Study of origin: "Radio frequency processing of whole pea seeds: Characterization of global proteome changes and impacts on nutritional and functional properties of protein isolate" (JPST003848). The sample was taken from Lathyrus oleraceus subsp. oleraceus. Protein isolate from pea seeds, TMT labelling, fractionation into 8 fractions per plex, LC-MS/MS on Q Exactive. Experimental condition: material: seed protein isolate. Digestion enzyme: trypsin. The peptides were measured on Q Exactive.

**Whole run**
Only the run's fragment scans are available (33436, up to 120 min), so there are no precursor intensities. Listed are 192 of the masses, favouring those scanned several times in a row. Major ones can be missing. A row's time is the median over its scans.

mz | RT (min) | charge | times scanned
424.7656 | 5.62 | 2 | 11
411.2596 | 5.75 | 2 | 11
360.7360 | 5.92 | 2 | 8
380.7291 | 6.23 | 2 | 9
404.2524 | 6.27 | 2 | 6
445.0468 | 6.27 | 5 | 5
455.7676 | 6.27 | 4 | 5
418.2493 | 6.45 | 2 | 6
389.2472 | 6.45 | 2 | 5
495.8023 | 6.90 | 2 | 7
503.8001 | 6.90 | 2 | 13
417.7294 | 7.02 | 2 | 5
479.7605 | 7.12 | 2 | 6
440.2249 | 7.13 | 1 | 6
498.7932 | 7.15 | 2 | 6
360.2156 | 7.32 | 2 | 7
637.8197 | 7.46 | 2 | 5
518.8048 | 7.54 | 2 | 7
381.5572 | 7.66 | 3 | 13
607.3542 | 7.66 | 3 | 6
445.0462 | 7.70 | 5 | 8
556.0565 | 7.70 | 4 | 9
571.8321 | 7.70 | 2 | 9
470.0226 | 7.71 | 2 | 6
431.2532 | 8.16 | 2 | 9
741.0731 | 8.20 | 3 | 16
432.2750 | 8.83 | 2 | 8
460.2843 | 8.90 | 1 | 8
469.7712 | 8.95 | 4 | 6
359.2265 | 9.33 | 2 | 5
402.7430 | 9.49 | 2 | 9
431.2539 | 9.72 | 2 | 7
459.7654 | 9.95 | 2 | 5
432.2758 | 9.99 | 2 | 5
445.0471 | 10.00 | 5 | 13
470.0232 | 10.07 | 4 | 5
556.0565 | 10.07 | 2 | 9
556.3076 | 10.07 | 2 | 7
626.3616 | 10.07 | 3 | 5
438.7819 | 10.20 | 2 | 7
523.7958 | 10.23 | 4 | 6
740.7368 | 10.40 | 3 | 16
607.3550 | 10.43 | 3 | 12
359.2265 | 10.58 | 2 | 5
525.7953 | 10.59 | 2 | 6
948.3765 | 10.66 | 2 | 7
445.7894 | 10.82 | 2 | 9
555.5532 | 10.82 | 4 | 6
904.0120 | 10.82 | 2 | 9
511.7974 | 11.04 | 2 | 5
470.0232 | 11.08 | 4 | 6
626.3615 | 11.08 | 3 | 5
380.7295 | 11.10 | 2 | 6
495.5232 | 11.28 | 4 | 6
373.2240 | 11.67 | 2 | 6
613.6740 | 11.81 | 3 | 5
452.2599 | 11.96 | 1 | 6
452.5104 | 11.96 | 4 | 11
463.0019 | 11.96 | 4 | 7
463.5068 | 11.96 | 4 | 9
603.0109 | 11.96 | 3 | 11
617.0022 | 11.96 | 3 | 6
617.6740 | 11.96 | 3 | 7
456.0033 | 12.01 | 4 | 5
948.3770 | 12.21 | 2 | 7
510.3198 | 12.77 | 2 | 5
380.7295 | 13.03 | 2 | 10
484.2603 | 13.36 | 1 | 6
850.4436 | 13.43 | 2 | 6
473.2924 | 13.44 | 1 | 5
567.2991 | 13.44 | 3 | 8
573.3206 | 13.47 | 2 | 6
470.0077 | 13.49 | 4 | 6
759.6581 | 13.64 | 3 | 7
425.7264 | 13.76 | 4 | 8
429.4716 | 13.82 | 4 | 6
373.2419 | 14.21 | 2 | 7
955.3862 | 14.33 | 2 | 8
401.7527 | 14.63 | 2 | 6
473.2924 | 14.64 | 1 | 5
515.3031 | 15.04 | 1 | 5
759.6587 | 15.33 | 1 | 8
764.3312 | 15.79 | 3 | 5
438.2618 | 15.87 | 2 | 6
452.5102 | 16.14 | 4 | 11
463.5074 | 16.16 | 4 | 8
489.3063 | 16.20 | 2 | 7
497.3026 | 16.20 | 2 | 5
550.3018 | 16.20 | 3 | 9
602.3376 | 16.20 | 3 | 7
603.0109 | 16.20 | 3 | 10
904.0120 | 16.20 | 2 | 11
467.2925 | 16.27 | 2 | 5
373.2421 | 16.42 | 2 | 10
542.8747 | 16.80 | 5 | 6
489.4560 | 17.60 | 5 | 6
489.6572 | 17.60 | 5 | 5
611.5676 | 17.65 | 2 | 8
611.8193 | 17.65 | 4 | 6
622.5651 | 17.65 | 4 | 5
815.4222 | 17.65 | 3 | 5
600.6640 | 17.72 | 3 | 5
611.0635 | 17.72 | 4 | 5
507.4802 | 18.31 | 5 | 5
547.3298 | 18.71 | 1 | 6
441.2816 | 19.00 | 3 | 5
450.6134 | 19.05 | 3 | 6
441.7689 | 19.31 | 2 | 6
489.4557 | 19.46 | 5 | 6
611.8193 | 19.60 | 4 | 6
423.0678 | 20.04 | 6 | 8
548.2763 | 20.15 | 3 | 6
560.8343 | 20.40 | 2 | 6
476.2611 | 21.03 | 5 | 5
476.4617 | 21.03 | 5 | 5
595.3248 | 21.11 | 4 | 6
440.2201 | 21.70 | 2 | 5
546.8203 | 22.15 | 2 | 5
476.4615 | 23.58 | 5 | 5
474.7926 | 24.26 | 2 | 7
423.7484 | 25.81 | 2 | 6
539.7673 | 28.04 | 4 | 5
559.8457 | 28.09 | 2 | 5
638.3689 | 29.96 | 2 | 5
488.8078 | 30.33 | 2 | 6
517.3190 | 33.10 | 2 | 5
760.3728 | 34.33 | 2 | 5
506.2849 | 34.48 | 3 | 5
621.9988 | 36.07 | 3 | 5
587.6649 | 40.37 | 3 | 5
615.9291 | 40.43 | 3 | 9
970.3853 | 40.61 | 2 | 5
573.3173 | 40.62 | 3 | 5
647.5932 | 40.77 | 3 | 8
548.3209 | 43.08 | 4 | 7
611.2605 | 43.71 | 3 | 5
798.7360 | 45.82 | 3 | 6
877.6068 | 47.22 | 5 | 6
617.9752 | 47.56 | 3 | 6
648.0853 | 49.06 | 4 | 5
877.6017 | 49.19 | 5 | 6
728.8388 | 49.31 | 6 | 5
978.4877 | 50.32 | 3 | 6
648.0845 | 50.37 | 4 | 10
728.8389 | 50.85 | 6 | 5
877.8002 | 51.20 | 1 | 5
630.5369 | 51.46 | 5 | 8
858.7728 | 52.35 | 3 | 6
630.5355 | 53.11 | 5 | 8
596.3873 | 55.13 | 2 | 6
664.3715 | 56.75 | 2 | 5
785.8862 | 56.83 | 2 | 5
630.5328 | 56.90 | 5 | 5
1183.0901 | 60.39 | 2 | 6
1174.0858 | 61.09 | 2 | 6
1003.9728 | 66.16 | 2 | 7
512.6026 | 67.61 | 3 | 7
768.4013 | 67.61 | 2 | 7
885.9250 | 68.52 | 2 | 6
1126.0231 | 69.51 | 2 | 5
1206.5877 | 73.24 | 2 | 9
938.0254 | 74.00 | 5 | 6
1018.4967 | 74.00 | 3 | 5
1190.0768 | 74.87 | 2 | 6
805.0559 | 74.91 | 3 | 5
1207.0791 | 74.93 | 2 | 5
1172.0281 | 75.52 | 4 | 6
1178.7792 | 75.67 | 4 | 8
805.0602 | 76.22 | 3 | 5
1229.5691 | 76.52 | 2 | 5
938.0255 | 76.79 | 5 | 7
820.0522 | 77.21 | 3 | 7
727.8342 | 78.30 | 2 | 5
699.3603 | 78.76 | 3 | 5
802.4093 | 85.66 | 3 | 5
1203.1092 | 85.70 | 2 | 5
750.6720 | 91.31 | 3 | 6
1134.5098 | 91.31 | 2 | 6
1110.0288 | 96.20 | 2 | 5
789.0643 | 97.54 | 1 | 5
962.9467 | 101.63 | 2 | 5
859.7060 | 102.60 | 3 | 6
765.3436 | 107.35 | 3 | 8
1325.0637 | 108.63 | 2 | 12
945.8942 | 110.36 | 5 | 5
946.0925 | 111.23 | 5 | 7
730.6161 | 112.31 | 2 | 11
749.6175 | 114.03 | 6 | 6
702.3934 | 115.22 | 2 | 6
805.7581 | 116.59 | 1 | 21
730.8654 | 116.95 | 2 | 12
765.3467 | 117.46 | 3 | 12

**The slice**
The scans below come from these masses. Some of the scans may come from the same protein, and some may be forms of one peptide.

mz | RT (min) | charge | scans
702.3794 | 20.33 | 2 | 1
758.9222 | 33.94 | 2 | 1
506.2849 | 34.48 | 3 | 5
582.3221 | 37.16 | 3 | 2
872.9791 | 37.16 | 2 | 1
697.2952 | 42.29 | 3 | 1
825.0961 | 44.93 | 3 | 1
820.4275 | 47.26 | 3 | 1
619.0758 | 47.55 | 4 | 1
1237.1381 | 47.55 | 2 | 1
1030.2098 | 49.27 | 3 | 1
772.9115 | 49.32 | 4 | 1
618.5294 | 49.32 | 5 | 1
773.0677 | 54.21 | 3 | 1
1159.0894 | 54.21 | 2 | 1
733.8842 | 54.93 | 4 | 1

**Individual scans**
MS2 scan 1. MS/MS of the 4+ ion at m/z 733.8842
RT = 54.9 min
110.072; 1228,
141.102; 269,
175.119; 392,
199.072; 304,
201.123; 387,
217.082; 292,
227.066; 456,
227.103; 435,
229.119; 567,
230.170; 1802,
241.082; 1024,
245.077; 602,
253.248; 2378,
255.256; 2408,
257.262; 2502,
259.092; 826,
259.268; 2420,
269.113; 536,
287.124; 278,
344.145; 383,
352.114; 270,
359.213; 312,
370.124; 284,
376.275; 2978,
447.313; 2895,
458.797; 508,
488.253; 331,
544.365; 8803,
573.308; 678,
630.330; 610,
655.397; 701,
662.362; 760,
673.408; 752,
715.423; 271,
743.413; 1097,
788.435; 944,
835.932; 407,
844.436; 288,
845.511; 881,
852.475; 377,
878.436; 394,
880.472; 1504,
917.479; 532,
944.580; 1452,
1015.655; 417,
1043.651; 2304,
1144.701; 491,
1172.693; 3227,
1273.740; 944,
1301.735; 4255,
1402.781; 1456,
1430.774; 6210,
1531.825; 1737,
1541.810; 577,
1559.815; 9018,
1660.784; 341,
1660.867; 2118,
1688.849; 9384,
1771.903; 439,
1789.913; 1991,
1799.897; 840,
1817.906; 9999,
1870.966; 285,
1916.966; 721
Matched peaks: none made
Best hit: unidentified

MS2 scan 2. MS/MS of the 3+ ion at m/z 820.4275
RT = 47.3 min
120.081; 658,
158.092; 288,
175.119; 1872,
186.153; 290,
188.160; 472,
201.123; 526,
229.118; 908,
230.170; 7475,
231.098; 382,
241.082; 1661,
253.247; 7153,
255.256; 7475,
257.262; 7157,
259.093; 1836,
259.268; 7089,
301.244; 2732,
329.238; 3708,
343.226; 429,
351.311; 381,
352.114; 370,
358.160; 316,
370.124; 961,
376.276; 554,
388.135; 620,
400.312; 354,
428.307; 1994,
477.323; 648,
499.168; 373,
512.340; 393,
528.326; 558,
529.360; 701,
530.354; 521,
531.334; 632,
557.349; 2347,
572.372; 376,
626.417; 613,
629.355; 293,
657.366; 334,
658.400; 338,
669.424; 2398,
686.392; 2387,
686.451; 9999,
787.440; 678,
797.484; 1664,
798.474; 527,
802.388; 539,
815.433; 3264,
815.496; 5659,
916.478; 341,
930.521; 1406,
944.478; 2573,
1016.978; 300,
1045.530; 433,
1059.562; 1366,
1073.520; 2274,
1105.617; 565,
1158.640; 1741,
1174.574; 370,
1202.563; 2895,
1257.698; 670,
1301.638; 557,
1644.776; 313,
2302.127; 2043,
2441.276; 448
Matched peaks: y1 +R 175.119 | y4 +PGK[TMT6plex] 686.451 | y5 +E 815.496 | y6 +D 930.521 | y7 +E 1059.562 | y8 +V 1158.640 | y9 +V 1257.698 | y9^2 629.355 | b1 +[TMT6plex]-V 329.238 | b2 +V 428.307 | b3 +E 557.349 | b4 +E 686.392 | b5 +E 815.433 | b6 +E 944.478 | b7 +E 1073.520 | b8 +E 1202.563 | b9 +V 1301.638 | b12 +VED 1644.776 | y1-17 158.092 | y3-17 572.372 | y4-17 669.424 | y5-18 797.484 | y5-17 798.474 | a1 301.244 | a2 400.312 | a3 529.360 | a4 658.400 | a5 787.440 | a6 916.478 | a7 1045.530 | a8 1174.574 | internal VE-28 201.123 | internal VE 229.118 | internal EE-28 231.098 | internal EE-18 241.082 | internal EE 259.093 | internal VEE 358.160 | internal EEE-18 370.124 | internal EEE 388.135 | internal PGK[TMT6plex] 512.340 | intact tag 230.170
Best hit: [TMT6plex]-VVEEEEEEVVEDEPGK[TMT6plex]R, secure
Source protein: Cupin type-1 domain-containing protein (KIW84_032049, A0A9D4XTC5)

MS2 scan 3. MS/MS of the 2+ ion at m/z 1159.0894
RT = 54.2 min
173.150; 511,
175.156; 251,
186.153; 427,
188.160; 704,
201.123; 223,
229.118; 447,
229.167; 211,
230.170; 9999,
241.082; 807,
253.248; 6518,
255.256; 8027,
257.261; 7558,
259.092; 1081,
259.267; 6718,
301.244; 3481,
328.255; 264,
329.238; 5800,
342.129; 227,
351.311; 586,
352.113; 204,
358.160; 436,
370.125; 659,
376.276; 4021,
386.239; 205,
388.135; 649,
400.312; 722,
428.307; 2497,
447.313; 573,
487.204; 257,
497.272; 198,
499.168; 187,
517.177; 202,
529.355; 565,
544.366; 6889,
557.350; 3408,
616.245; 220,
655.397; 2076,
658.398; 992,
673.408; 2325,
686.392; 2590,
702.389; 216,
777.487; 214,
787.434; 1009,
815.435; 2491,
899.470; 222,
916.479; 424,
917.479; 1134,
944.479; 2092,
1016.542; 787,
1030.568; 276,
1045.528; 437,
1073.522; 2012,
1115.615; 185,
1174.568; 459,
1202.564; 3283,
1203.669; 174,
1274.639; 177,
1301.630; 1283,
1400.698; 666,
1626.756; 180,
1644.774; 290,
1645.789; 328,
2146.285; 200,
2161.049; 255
Matched peaks: none made
Best hit: not identified

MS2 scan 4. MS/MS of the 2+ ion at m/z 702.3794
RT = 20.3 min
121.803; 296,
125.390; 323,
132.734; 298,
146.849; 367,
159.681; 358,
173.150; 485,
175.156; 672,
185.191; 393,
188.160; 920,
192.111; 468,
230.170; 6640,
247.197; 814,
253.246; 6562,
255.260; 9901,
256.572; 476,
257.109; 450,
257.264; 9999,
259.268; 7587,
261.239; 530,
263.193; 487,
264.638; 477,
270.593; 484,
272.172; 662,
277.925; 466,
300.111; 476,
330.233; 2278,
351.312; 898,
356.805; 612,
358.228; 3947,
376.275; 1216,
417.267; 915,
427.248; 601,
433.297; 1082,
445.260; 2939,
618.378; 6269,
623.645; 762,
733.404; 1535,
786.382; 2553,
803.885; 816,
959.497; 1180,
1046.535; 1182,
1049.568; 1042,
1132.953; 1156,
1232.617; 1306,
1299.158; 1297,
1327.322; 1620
Matched peaks: y1 +K[TMT6plex] 376.275 | y2 +G 433.297 | y4 +GQ 618.378 | y5 +D 733.404 | y7 +PE 959.497 | y8 +S 1046.535 | b1 +[TMT6plex]-Q 358.228 | b2 +S 445.260 | b5 +PED 786.382 | b2-18 427.248 | a1 330.233 | a2 417.267 | intact tag 230.170
Best hit: [TMT6plex]-QSPEDGQGK[TMT6plex], secure
Source protein: Cupin type-1 domain-containing protein (KIW84_032049, A0A9D4XTC5)

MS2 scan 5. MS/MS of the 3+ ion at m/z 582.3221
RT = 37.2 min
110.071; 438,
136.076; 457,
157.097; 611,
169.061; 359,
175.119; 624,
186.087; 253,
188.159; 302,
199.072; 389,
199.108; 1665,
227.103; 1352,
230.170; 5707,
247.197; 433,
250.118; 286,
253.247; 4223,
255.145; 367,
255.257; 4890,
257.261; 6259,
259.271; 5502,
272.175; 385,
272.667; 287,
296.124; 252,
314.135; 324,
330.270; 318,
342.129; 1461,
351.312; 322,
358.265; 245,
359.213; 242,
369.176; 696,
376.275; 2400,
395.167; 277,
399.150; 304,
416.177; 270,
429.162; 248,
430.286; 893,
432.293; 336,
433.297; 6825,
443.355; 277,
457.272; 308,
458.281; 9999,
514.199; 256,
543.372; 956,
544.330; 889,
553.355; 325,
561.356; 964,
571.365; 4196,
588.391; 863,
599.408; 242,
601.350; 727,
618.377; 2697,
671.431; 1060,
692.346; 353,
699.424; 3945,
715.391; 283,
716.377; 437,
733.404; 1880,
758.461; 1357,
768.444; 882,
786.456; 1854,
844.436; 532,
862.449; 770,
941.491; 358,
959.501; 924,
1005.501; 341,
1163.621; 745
Against scan 4, the neutral mass is about 341.20 Da heavier. Shared peaks include scan 4's y1, y2, y4, y5 and y7. Shifted by that mass: scan 4's b1 to 699.424 (b3 here), b2 to 786.456 (b4 here).
Matched peaks: y1 +K[TMT6plex] 376.275 | y2 +G 433.297 | y3 +Q 561.356 | y4 +G 618.377 | y5 +D 733.404 | y6 +E 862.449 | y7 +P 959.501 | b1 +[TMT6plex]-K[Succinyl] 458.281 | b2 +L 571.365 | b3 +Q 699.424 | b4 +S 786.456 | y1-18 358.265 | y3-17 544.330 | y3-17^2 272.667 | y4-17 601.350 | y5-18 715.391 | y5-17 716.377 | y6-18 844.436 | y7-18 941.491 | b2-18 553.355 | b4-18 768.444 | a1 430.286 | a2 543.372 | a3 671.431 | a4 758.461 | internal GQ 186.087 | internal PE-28 199.108 | internal PE 227.103 | internal SPE-18 296.124 | internal SPE 314.135 | internal PED 342.129 | internal PEDG 399.150 | internal SPED 429.162 | intact tag 230.170
Best hit: [TMT6plex]-K[Succinyl]LQSPEDGQGK[TMT6plex], probable
Source protein: Cupin type-1 domain-containing protein (KIW84_032049, A0A9D4XTC5)

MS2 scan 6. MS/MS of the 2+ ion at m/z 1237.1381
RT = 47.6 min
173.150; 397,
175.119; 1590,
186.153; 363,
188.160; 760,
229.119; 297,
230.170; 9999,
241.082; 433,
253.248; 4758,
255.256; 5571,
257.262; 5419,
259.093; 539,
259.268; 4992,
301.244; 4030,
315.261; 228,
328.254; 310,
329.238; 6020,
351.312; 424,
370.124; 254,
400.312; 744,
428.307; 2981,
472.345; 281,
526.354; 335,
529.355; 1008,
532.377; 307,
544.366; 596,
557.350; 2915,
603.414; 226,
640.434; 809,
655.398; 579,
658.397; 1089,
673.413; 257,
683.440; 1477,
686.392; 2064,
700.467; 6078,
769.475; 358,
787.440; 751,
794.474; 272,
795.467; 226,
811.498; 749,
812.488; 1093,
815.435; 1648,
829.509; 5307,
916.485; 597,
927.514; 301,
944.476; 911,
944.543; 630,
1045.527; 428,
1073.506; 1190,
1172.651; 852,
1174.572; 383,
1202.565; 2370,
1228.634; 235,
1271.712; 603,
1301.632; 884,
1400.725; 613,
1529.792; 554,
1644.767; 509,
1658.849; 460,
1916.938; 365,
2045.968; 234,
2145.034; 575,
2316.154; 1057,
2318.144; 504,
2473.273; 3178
Matched peaks: none made
Best hit: none found

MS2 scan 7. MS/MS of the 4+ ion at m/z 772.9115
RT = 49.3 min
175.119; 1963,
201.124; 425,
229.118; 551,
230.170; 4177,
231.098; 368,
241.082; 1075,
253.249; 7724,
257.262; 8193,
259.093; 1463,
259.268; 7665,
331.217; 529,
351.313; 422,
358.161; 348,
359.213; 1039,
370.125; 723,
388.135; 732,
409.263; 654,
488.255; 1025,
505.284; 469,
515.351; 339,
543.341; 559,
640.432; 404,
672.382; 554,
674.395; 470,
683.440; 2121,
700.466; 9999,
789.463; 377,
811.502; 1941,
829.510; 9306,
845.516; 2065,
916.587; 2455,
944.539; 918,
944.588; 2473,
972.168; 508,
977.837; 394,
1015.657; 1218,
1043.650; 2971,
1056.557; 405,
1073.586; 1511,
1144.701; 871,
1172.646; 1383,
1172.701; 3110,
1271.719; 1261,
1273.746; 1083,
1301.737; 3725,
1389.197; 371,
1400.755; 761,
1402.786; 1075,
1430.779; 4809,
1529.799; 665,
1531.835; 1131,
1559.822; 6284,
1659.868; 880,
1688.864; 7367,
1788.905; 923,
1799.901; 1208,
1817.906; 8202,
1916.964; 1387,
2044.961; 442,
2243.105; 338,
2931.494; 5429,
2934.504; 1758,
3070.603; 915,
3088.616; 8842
Matched peaks: none made
Best hit: unassigned

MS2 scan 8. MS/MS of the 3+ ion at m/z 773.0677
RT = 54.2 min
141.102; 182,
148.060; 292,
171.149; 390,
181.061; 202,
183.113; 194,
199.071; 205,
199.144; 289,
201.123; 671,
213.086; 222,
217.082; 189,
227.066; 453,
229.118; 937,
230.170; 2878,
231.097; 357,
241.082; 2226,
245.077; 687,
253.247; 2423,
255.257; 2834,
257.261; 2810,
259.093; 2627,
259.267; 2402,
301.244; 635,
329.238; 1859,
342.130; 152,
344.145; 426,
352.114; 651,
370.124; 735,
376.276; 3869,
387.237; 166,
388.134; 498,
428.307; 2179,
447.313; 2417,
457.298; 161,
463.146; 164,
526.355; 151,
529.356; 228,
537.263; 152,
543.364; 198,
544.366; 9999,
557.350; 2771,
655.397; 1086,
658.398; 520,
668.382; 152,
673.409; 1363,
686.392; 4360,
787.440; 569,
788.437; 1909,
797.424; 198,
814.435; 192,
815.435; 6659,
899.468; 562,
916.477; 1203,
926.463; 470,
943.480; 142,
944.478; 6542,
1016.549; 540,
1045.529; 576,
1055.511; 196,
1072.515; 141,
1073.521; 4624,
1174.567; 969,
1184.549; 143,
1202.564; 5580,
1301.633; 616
Matched peaks: none made
Best hit: none found

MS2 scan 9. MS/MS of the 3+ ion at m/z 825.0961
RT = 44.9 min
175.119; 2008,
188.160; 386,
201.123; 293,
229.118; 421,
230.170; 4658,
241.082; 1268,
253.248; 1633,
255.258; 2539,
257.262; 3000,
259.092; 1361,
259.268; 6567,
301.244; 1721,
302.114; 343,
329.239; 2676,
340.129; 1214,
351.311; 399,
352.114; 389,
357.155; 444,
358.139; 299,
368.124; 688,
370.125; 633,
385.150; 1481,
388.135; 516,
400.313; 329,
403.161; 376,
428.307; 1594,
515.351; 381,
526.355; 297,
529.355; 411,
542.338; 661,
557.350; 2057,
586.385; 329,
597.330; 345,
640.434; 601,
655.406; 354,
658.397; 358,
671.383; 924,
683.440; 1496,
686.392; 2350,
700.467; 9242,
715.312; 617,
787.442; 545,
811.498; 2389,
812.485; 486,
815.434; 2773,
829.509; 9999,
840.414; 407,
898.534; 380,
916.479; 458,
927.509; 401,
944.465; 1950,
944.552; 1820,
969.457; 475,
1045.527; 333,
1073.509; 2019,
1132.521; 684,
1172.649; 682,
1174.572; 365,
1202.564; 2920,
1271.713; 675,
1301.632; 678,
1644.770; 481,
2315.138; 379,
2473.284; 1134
Matched peaks: none made
Best hit: unidentified

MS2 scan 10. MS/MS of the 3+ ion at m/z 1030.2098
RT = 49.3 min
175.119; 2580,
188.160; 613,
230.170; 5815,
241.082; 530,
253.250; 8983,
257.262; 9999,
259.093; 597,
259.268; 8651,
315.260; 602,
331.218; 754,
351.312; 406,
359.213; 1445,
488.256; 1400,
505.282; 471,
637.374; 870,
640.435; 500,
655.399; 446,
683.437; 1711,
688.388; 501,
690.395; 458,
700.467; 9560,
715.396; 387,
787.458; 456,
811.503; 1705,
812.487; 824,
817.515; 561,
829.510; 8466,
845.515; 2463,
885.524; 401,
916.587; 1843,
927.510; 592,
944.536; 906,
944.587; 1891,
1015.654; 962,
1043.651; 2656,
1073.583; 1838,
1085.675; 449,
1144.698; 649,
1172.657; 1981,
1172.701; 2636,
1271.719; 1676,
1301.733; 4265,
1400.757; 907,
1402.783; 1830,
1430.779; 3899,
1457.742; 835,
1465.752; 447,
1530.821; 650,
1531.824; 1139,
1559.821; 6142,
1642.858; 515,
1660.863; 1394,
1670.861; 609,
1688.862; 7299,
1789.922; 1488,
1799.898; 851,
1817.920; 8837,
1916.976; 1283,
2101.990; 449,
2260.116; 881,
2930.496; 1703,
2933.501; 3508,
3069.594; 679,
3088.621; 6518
Matched peaks: none made
Best hit: unassigned

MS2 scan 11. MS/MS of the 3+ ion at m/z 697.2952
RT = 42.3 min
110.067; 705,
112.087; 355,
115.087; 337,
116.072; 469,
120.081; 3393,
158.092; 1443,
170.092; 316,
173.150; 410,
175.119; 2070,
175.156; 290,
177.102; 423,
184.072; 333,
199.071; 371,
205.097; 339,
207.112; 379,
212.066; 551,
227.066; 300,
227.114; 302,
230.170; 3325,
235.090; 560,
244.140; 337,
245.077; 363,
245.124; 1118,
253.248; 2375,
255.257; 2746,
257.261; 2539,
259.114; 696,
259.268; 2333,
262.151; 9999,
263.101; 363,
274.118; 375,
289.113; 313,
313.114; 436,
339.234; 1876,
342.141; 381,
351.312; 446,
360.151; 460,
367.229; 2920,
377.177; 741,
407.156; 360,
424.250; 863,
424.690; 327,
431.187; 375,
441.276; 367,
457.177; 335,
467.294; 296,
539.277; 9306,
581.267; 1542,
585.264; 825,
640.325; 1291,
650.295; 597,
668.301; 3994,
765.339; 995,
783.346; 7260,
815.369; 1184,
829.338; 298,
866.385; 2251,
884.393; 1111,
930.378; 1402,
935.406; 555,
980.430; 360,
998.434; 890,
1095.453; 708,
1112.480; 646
Matched peaks: none made
Best hit: not identified

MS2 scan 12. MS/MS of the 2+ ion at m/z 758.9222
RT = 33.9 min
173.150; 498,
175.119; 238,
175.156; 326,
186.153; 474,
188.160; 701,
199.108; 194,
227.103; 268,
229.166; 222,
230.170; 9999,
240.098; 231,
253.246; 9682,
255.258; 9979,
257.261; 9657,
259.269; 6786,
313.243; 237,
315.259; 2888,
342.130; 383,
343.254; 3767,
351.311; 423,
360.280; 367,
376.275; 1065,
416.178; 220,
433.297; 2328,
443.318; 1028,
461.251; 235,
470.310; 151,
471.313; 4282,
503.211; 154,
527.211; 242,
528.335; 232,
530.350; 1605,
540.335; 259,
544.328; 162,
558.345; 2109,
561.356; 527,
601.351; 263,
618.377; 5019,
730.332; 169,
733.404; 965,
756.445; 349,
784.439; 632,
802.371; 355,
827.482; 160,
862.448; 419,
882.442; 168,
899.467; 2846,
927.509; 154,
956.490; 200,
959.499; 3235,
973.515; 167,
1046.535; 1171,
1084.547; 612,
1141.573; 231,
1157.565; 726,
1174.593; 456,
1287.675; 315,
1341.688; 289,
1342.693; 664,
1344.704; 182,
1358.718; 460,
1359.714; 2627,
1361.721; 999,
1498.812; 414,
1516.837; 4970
Compared with scan 4, the neutral mass is about 113.09 Da heavier. Recurring here: scan 4's y1, y2, y4, y5, y7 and y8. Moved by the same mass: that scan's b1 to 471.313 (b2 here), b2 to 558.345 (b3 here), b5 to 899.467 (b6 here).
Matched peaks: y1 +K[TMT6plex] 376.275 | y2 +G 433.297 | y3 +Q 561.356 | y4 +G 618.377 | y5 +D 733.404 | y6 +E 862.448 | y7 +P 959.499 | y8 +S 1046.535 | y9 +Q 1174.593 | b1 +[TMT6plex]-L 343.254 | b2 +Q 471.313 | b3 +S 558.345 | b5 +PE 784.439 | b6 +D 899.467 | b7 +G 956.490 | b8 +Q 1084.547 | b9 +G 1141.573 | y3-17 544.328 | y4-17 601.351 | y9-17 1157.565 | b3-18 540.335 | b6-17 882.442 | a1 315.259 | a2 443.318 | a3 530.350 | a5 756.445 | parent 1516.837 | internal PED 342.130 | internal PEDGQ 527.211 | intact tag 230.170
Best hit: [TMT6plex]-LQSPEDGQGK[TMT6plex], secure
Source protein: Cupin type-1 domain-containing protein (KIW84_032049, A0A9D4XTC5)

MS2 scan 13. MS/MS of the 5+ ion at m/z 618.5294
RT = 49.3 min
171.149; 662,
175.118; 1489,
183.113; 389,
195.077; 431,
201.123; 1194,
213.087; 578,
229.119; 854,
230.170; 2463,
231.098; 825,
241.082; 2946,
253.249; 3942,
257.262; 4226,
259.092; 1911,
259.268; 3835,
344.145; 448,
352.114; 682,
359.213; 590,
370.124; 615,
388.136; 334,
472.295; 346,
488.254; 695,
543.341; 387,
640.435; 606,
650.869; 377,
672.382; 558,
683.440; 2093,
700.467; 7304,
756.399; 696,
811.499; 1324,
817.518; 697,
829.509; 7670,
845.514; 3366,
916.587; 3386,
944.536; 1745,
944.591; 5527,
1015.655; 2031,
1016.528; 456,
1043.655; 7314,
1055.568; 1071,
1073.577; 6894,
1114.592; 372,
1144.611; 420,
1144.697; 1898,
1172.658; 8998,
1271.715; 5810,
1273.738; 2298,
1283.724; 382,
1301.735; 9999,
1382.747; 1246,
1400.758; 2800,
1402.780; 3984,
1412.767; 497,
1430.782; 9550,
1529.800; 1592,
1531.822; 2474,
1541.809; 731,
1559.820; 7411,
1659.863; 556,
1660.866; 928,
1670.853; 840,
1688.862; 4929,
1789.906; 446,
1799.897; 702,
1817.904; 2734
Matched peaks: y4 700.467 | y5 +E 829.509 | y6 +D 944.536 | y7 +E 1073.577 | y8 +V 1172.658 | y9 +V 1271.715 | y10 +E 1400.758 | y11 +E 1529.800 | b1 +[TMT6plex]-E 359.213 | b2 +E 488.254 | b3 +K[TMT6plex] 845.514 | b5 +VV 1043.655 | b7 +EE 1301.735 | b8 +E 1430.782 | b9 +E 1559.820 | b10 +E 1688.862 | b11 +E 1817.904 | y4-17 683.440 | y5-18 811.499 | y7-18 1055.568 | y10-18 1382.747 | y11-18^2 756.399 | b7-18 1283.724 | b8-18 1412.767 | b9-18 1541.809 | b10-18 1670.853 | b11-18 1799.897 | a3 817.518 | a5 1015.655 | a7 1273.738 | a8 1402.780 | a9 1531.822 | a10 1660.866 | a11 1789.906 | internal VE-28 201.123 | internal VE 229.119 | internal EE-28 231.098 | internal EE-18 241.082 | internal EE 259.092 | internal VED 344.145 | internal EEE-18 370.124 | internal EEE 388.136 | intact tag 230.170
Best hit: [TMT6plex]-EEK[TMT6plex]VVEEEEEEVVEDEPGK[TMT6plex]R[Methyl], favoured
Source protein: Cupin type-1 domain-containing protein (KIW84_032049, A0A9D4XTC5), if the peptide is right

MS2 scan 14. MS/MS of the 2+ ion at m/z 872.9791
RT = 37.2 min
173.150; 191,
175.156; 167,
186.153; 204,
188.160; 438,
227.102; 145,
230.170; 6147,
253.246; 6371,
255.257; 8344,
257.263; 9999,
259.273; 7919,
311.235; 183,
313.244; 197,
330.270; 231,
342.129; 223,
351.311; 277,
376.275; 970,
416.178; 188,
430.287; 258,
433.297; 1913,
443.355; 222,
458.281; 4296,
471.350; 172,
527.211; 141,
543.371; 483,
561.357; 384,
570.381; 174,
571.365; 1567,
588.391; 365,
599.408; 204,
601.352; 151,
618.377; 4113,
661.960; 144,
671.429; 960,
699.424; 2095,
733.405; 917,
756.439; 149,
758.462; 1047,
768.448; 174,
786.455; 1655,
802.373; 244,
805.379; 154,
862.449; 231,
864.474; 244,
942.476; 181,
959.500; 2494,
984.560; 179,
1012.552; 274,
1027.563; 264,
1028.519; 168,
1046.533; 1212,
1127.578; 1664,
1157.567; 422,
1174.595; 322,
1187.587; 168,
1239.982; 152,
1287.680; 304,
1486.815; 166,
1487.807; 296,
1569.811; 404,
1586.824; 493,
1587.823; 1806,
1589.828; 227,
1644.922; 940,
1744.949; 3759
The same neutral mass as scan 5, at another charge and at about the same time. Recurring here: that scan's b4, y1, y2, y3, y4, y5, y6 and y7.
Matched peaks: y1 +K[TMT6plex] 376.275 | y2 +G 433.297 | y3 +Q 561.357 | y4 +G 618.377 | y5 +D 733.405 | y6 +E 862.449 | y7 +P 959.500 | y8 +S 1046.533 | y9 +Q 1174.595 | y10 +L 1287.680 | b1 +[TMT6plex]-K[Succinyl] 458.281 | b2 +L 571.365 | b3 +Q 699.424 | b4 +S 786.455 | b6 +PE 1012.552 | b7 +D 1127.578 | y4-17 601.352 | y7-17 942.476 | y8-18 1028.519 | y9-17 1157.567 | b4-18 768.448 | a1 430.287 | a2 543.371 | a3 671.429 | a4 758.462 | a6 984.560 | parent 1744.949 | internal PED 342.129 | internal PEDGQ 527.211 | intact tag 230.170
Best hit: [TMT6plex]-K[Succinyl]LQSPEDGQGK[TMT6plex], probable
Source protein: Cupin type-1 domain-containing protein (KIW84_032049, A0A9D4XTC5)

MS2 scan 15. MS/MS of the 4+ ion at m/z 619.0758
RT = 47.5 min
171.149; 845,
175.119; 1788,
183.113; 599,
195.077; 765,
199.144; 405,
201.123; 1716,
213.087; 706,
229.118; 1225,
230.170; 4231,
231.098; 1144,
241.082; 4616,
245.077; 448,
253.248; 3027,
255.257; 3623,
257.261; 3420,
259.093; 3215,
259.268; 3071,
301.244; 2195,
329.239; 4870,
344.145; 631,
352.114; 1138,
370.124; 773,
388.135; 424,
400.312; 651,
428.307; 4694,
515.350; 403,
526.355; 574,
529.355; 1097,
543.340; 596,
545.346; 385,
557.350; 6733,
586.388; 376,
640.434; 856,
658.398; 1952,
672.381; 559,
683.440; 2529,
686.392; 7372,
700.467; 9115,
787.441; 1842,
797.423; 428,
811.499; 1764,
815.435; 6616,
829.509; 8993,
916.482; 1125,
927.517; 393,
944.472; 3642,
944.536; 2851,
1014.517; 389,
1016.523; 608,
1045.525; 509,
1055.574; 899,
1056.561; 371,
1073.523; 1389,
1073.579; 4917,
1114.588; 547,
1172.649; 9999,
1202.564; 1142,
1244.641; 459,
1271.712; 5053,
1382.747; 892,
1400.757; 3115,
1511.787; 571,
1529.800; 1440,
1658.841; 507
Matched peaks: none made
Best hit: no reliable match

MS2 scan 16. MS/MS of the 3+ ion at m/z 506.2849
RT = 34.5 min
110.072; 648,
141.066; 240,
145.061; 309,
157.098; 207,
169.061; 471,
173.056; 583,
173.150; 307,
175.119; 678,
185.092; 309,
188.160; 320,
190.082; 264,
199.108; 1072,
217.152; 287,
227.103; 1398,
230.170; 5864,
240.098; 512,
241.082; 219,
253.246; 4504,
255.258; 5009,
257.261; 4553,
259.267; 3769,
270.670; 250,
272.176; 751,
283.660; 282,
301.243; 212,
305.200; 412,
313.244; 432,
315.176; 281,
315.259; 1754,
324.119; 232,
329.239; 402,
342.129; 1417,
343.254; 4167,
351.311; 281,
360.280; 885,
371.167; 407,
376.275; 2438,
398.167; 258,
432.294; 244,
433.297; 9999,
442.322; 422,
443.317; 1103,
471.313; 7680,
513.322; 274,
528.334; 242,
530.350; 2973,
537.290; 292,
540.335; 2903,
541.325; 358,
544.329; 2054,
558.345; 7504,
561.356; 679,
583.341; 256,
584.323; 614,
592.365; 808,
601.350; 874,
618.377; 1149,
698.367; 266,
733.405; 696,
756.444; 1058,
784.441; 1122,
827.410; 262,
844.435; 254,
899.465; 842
Same neutral mass as scan 12, in a different charge state. Recurring here: that scan's b3, b5, b6, y1, y2, y3, y4 and y5.
Matched peaks: y1 +K[TMT6plex] 376.275 | y2 +G 433.297 | y2^2 217.152 | y3 +Q 561.356 | y4 +G 618.377 | y5 +D 733.405 | b1 +[TMT6plex]-L 343.254 | b2 +Q 471.313 | b3 +S 558.345 | b5 +PE 784.441 | b6 +D 899.465 | y3-17 544.329 | y4-17 601.350 | y6-18 844.435 | b3-18 540.335 | a1 315.259 | a2 443.317 | a3 530.350 | a5 756.444 | internal DG-28 145.061 | internal SP-28 157.098 | internal DG 173.056 | internal SP 185.092 | internal PE-28 199.108 | internal PE 227.103 | internal PED-18 324.119 | internal PED 342.129 | intact tag 230.170
Best hit: [TMT6plex]-LQSPEDGQGK[TMT6plex], secure
Source protein: Cupin type-1 domain-containing protein (KIW84_032049, A0A9D4XTC5)

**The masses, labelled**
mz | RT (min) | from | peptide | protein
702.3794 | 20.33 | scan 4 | [TMT6plex]-QSPEDGQGK[TMT6plex] | Cupin type-1 domain-containing protein (A0A9D4XTC5)
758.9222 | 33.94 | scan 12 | [TMT6plex]-LQSPEDGQGK[TMT6plex] | Cupin type-1 domain-containing protein (A0A9D4XTC5)
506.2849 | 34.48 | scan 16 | [TMT6plex]-LQSPEDGQGK[TMT6plex] | Cupin type-1 domain-containing protein (A0A9D4XTC5)
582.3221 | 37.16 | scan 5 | [TMT6plex]-K[Succinyl]LQSPEDGQGK[TMT6plex] | Cupin type-1 domain-containing protein (A0A9D4XTC5)
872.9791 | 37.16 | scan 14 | [TMT6plex]-K[Succinyl]LQSPEDGQGK[TMT6plex] | Cupin type-1 domain-containing protein (A0A9D4XTC5)
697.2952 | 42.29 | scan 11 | not assigned | -
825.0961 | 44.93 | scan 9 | not assigned | -
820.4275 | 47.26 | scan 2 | [TMT6plex]-VVEEEEEEVVEDEPGK[TMT6plex]R | Cupin type-1 domain-containing protein (A0A9D4XTC5)
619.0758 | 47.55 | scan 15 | not assigned | -
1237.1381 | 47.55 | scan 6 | not assigned | -
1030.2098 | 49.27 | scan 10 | not assigned | -
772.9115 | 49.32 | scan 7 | not assigned | -
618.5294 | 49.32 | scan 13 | [TMT6plex]-EEK[TMT6plex]VVEEEEEEVVEDEPGK[TMT6plex]R[Methyl] (uncertain) | Cupin type-1 domain-containing protein (A0A9D4XTC5), if the peptide is right
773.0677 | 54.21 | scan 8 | not assigned | -
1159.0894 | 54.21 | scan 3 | not assigned | -
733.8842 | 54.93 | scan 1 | not assigned | -

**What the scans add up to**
- Scans 2, 4, 5, 12, 14 and 16: 4 peptides of Cupin type-1 domain-containing protein (KIW84_032049, A0A9D4XTC5). These scans cover residues 236-246 and 282-298 of its 566 residues. Scan 13 may belong here too.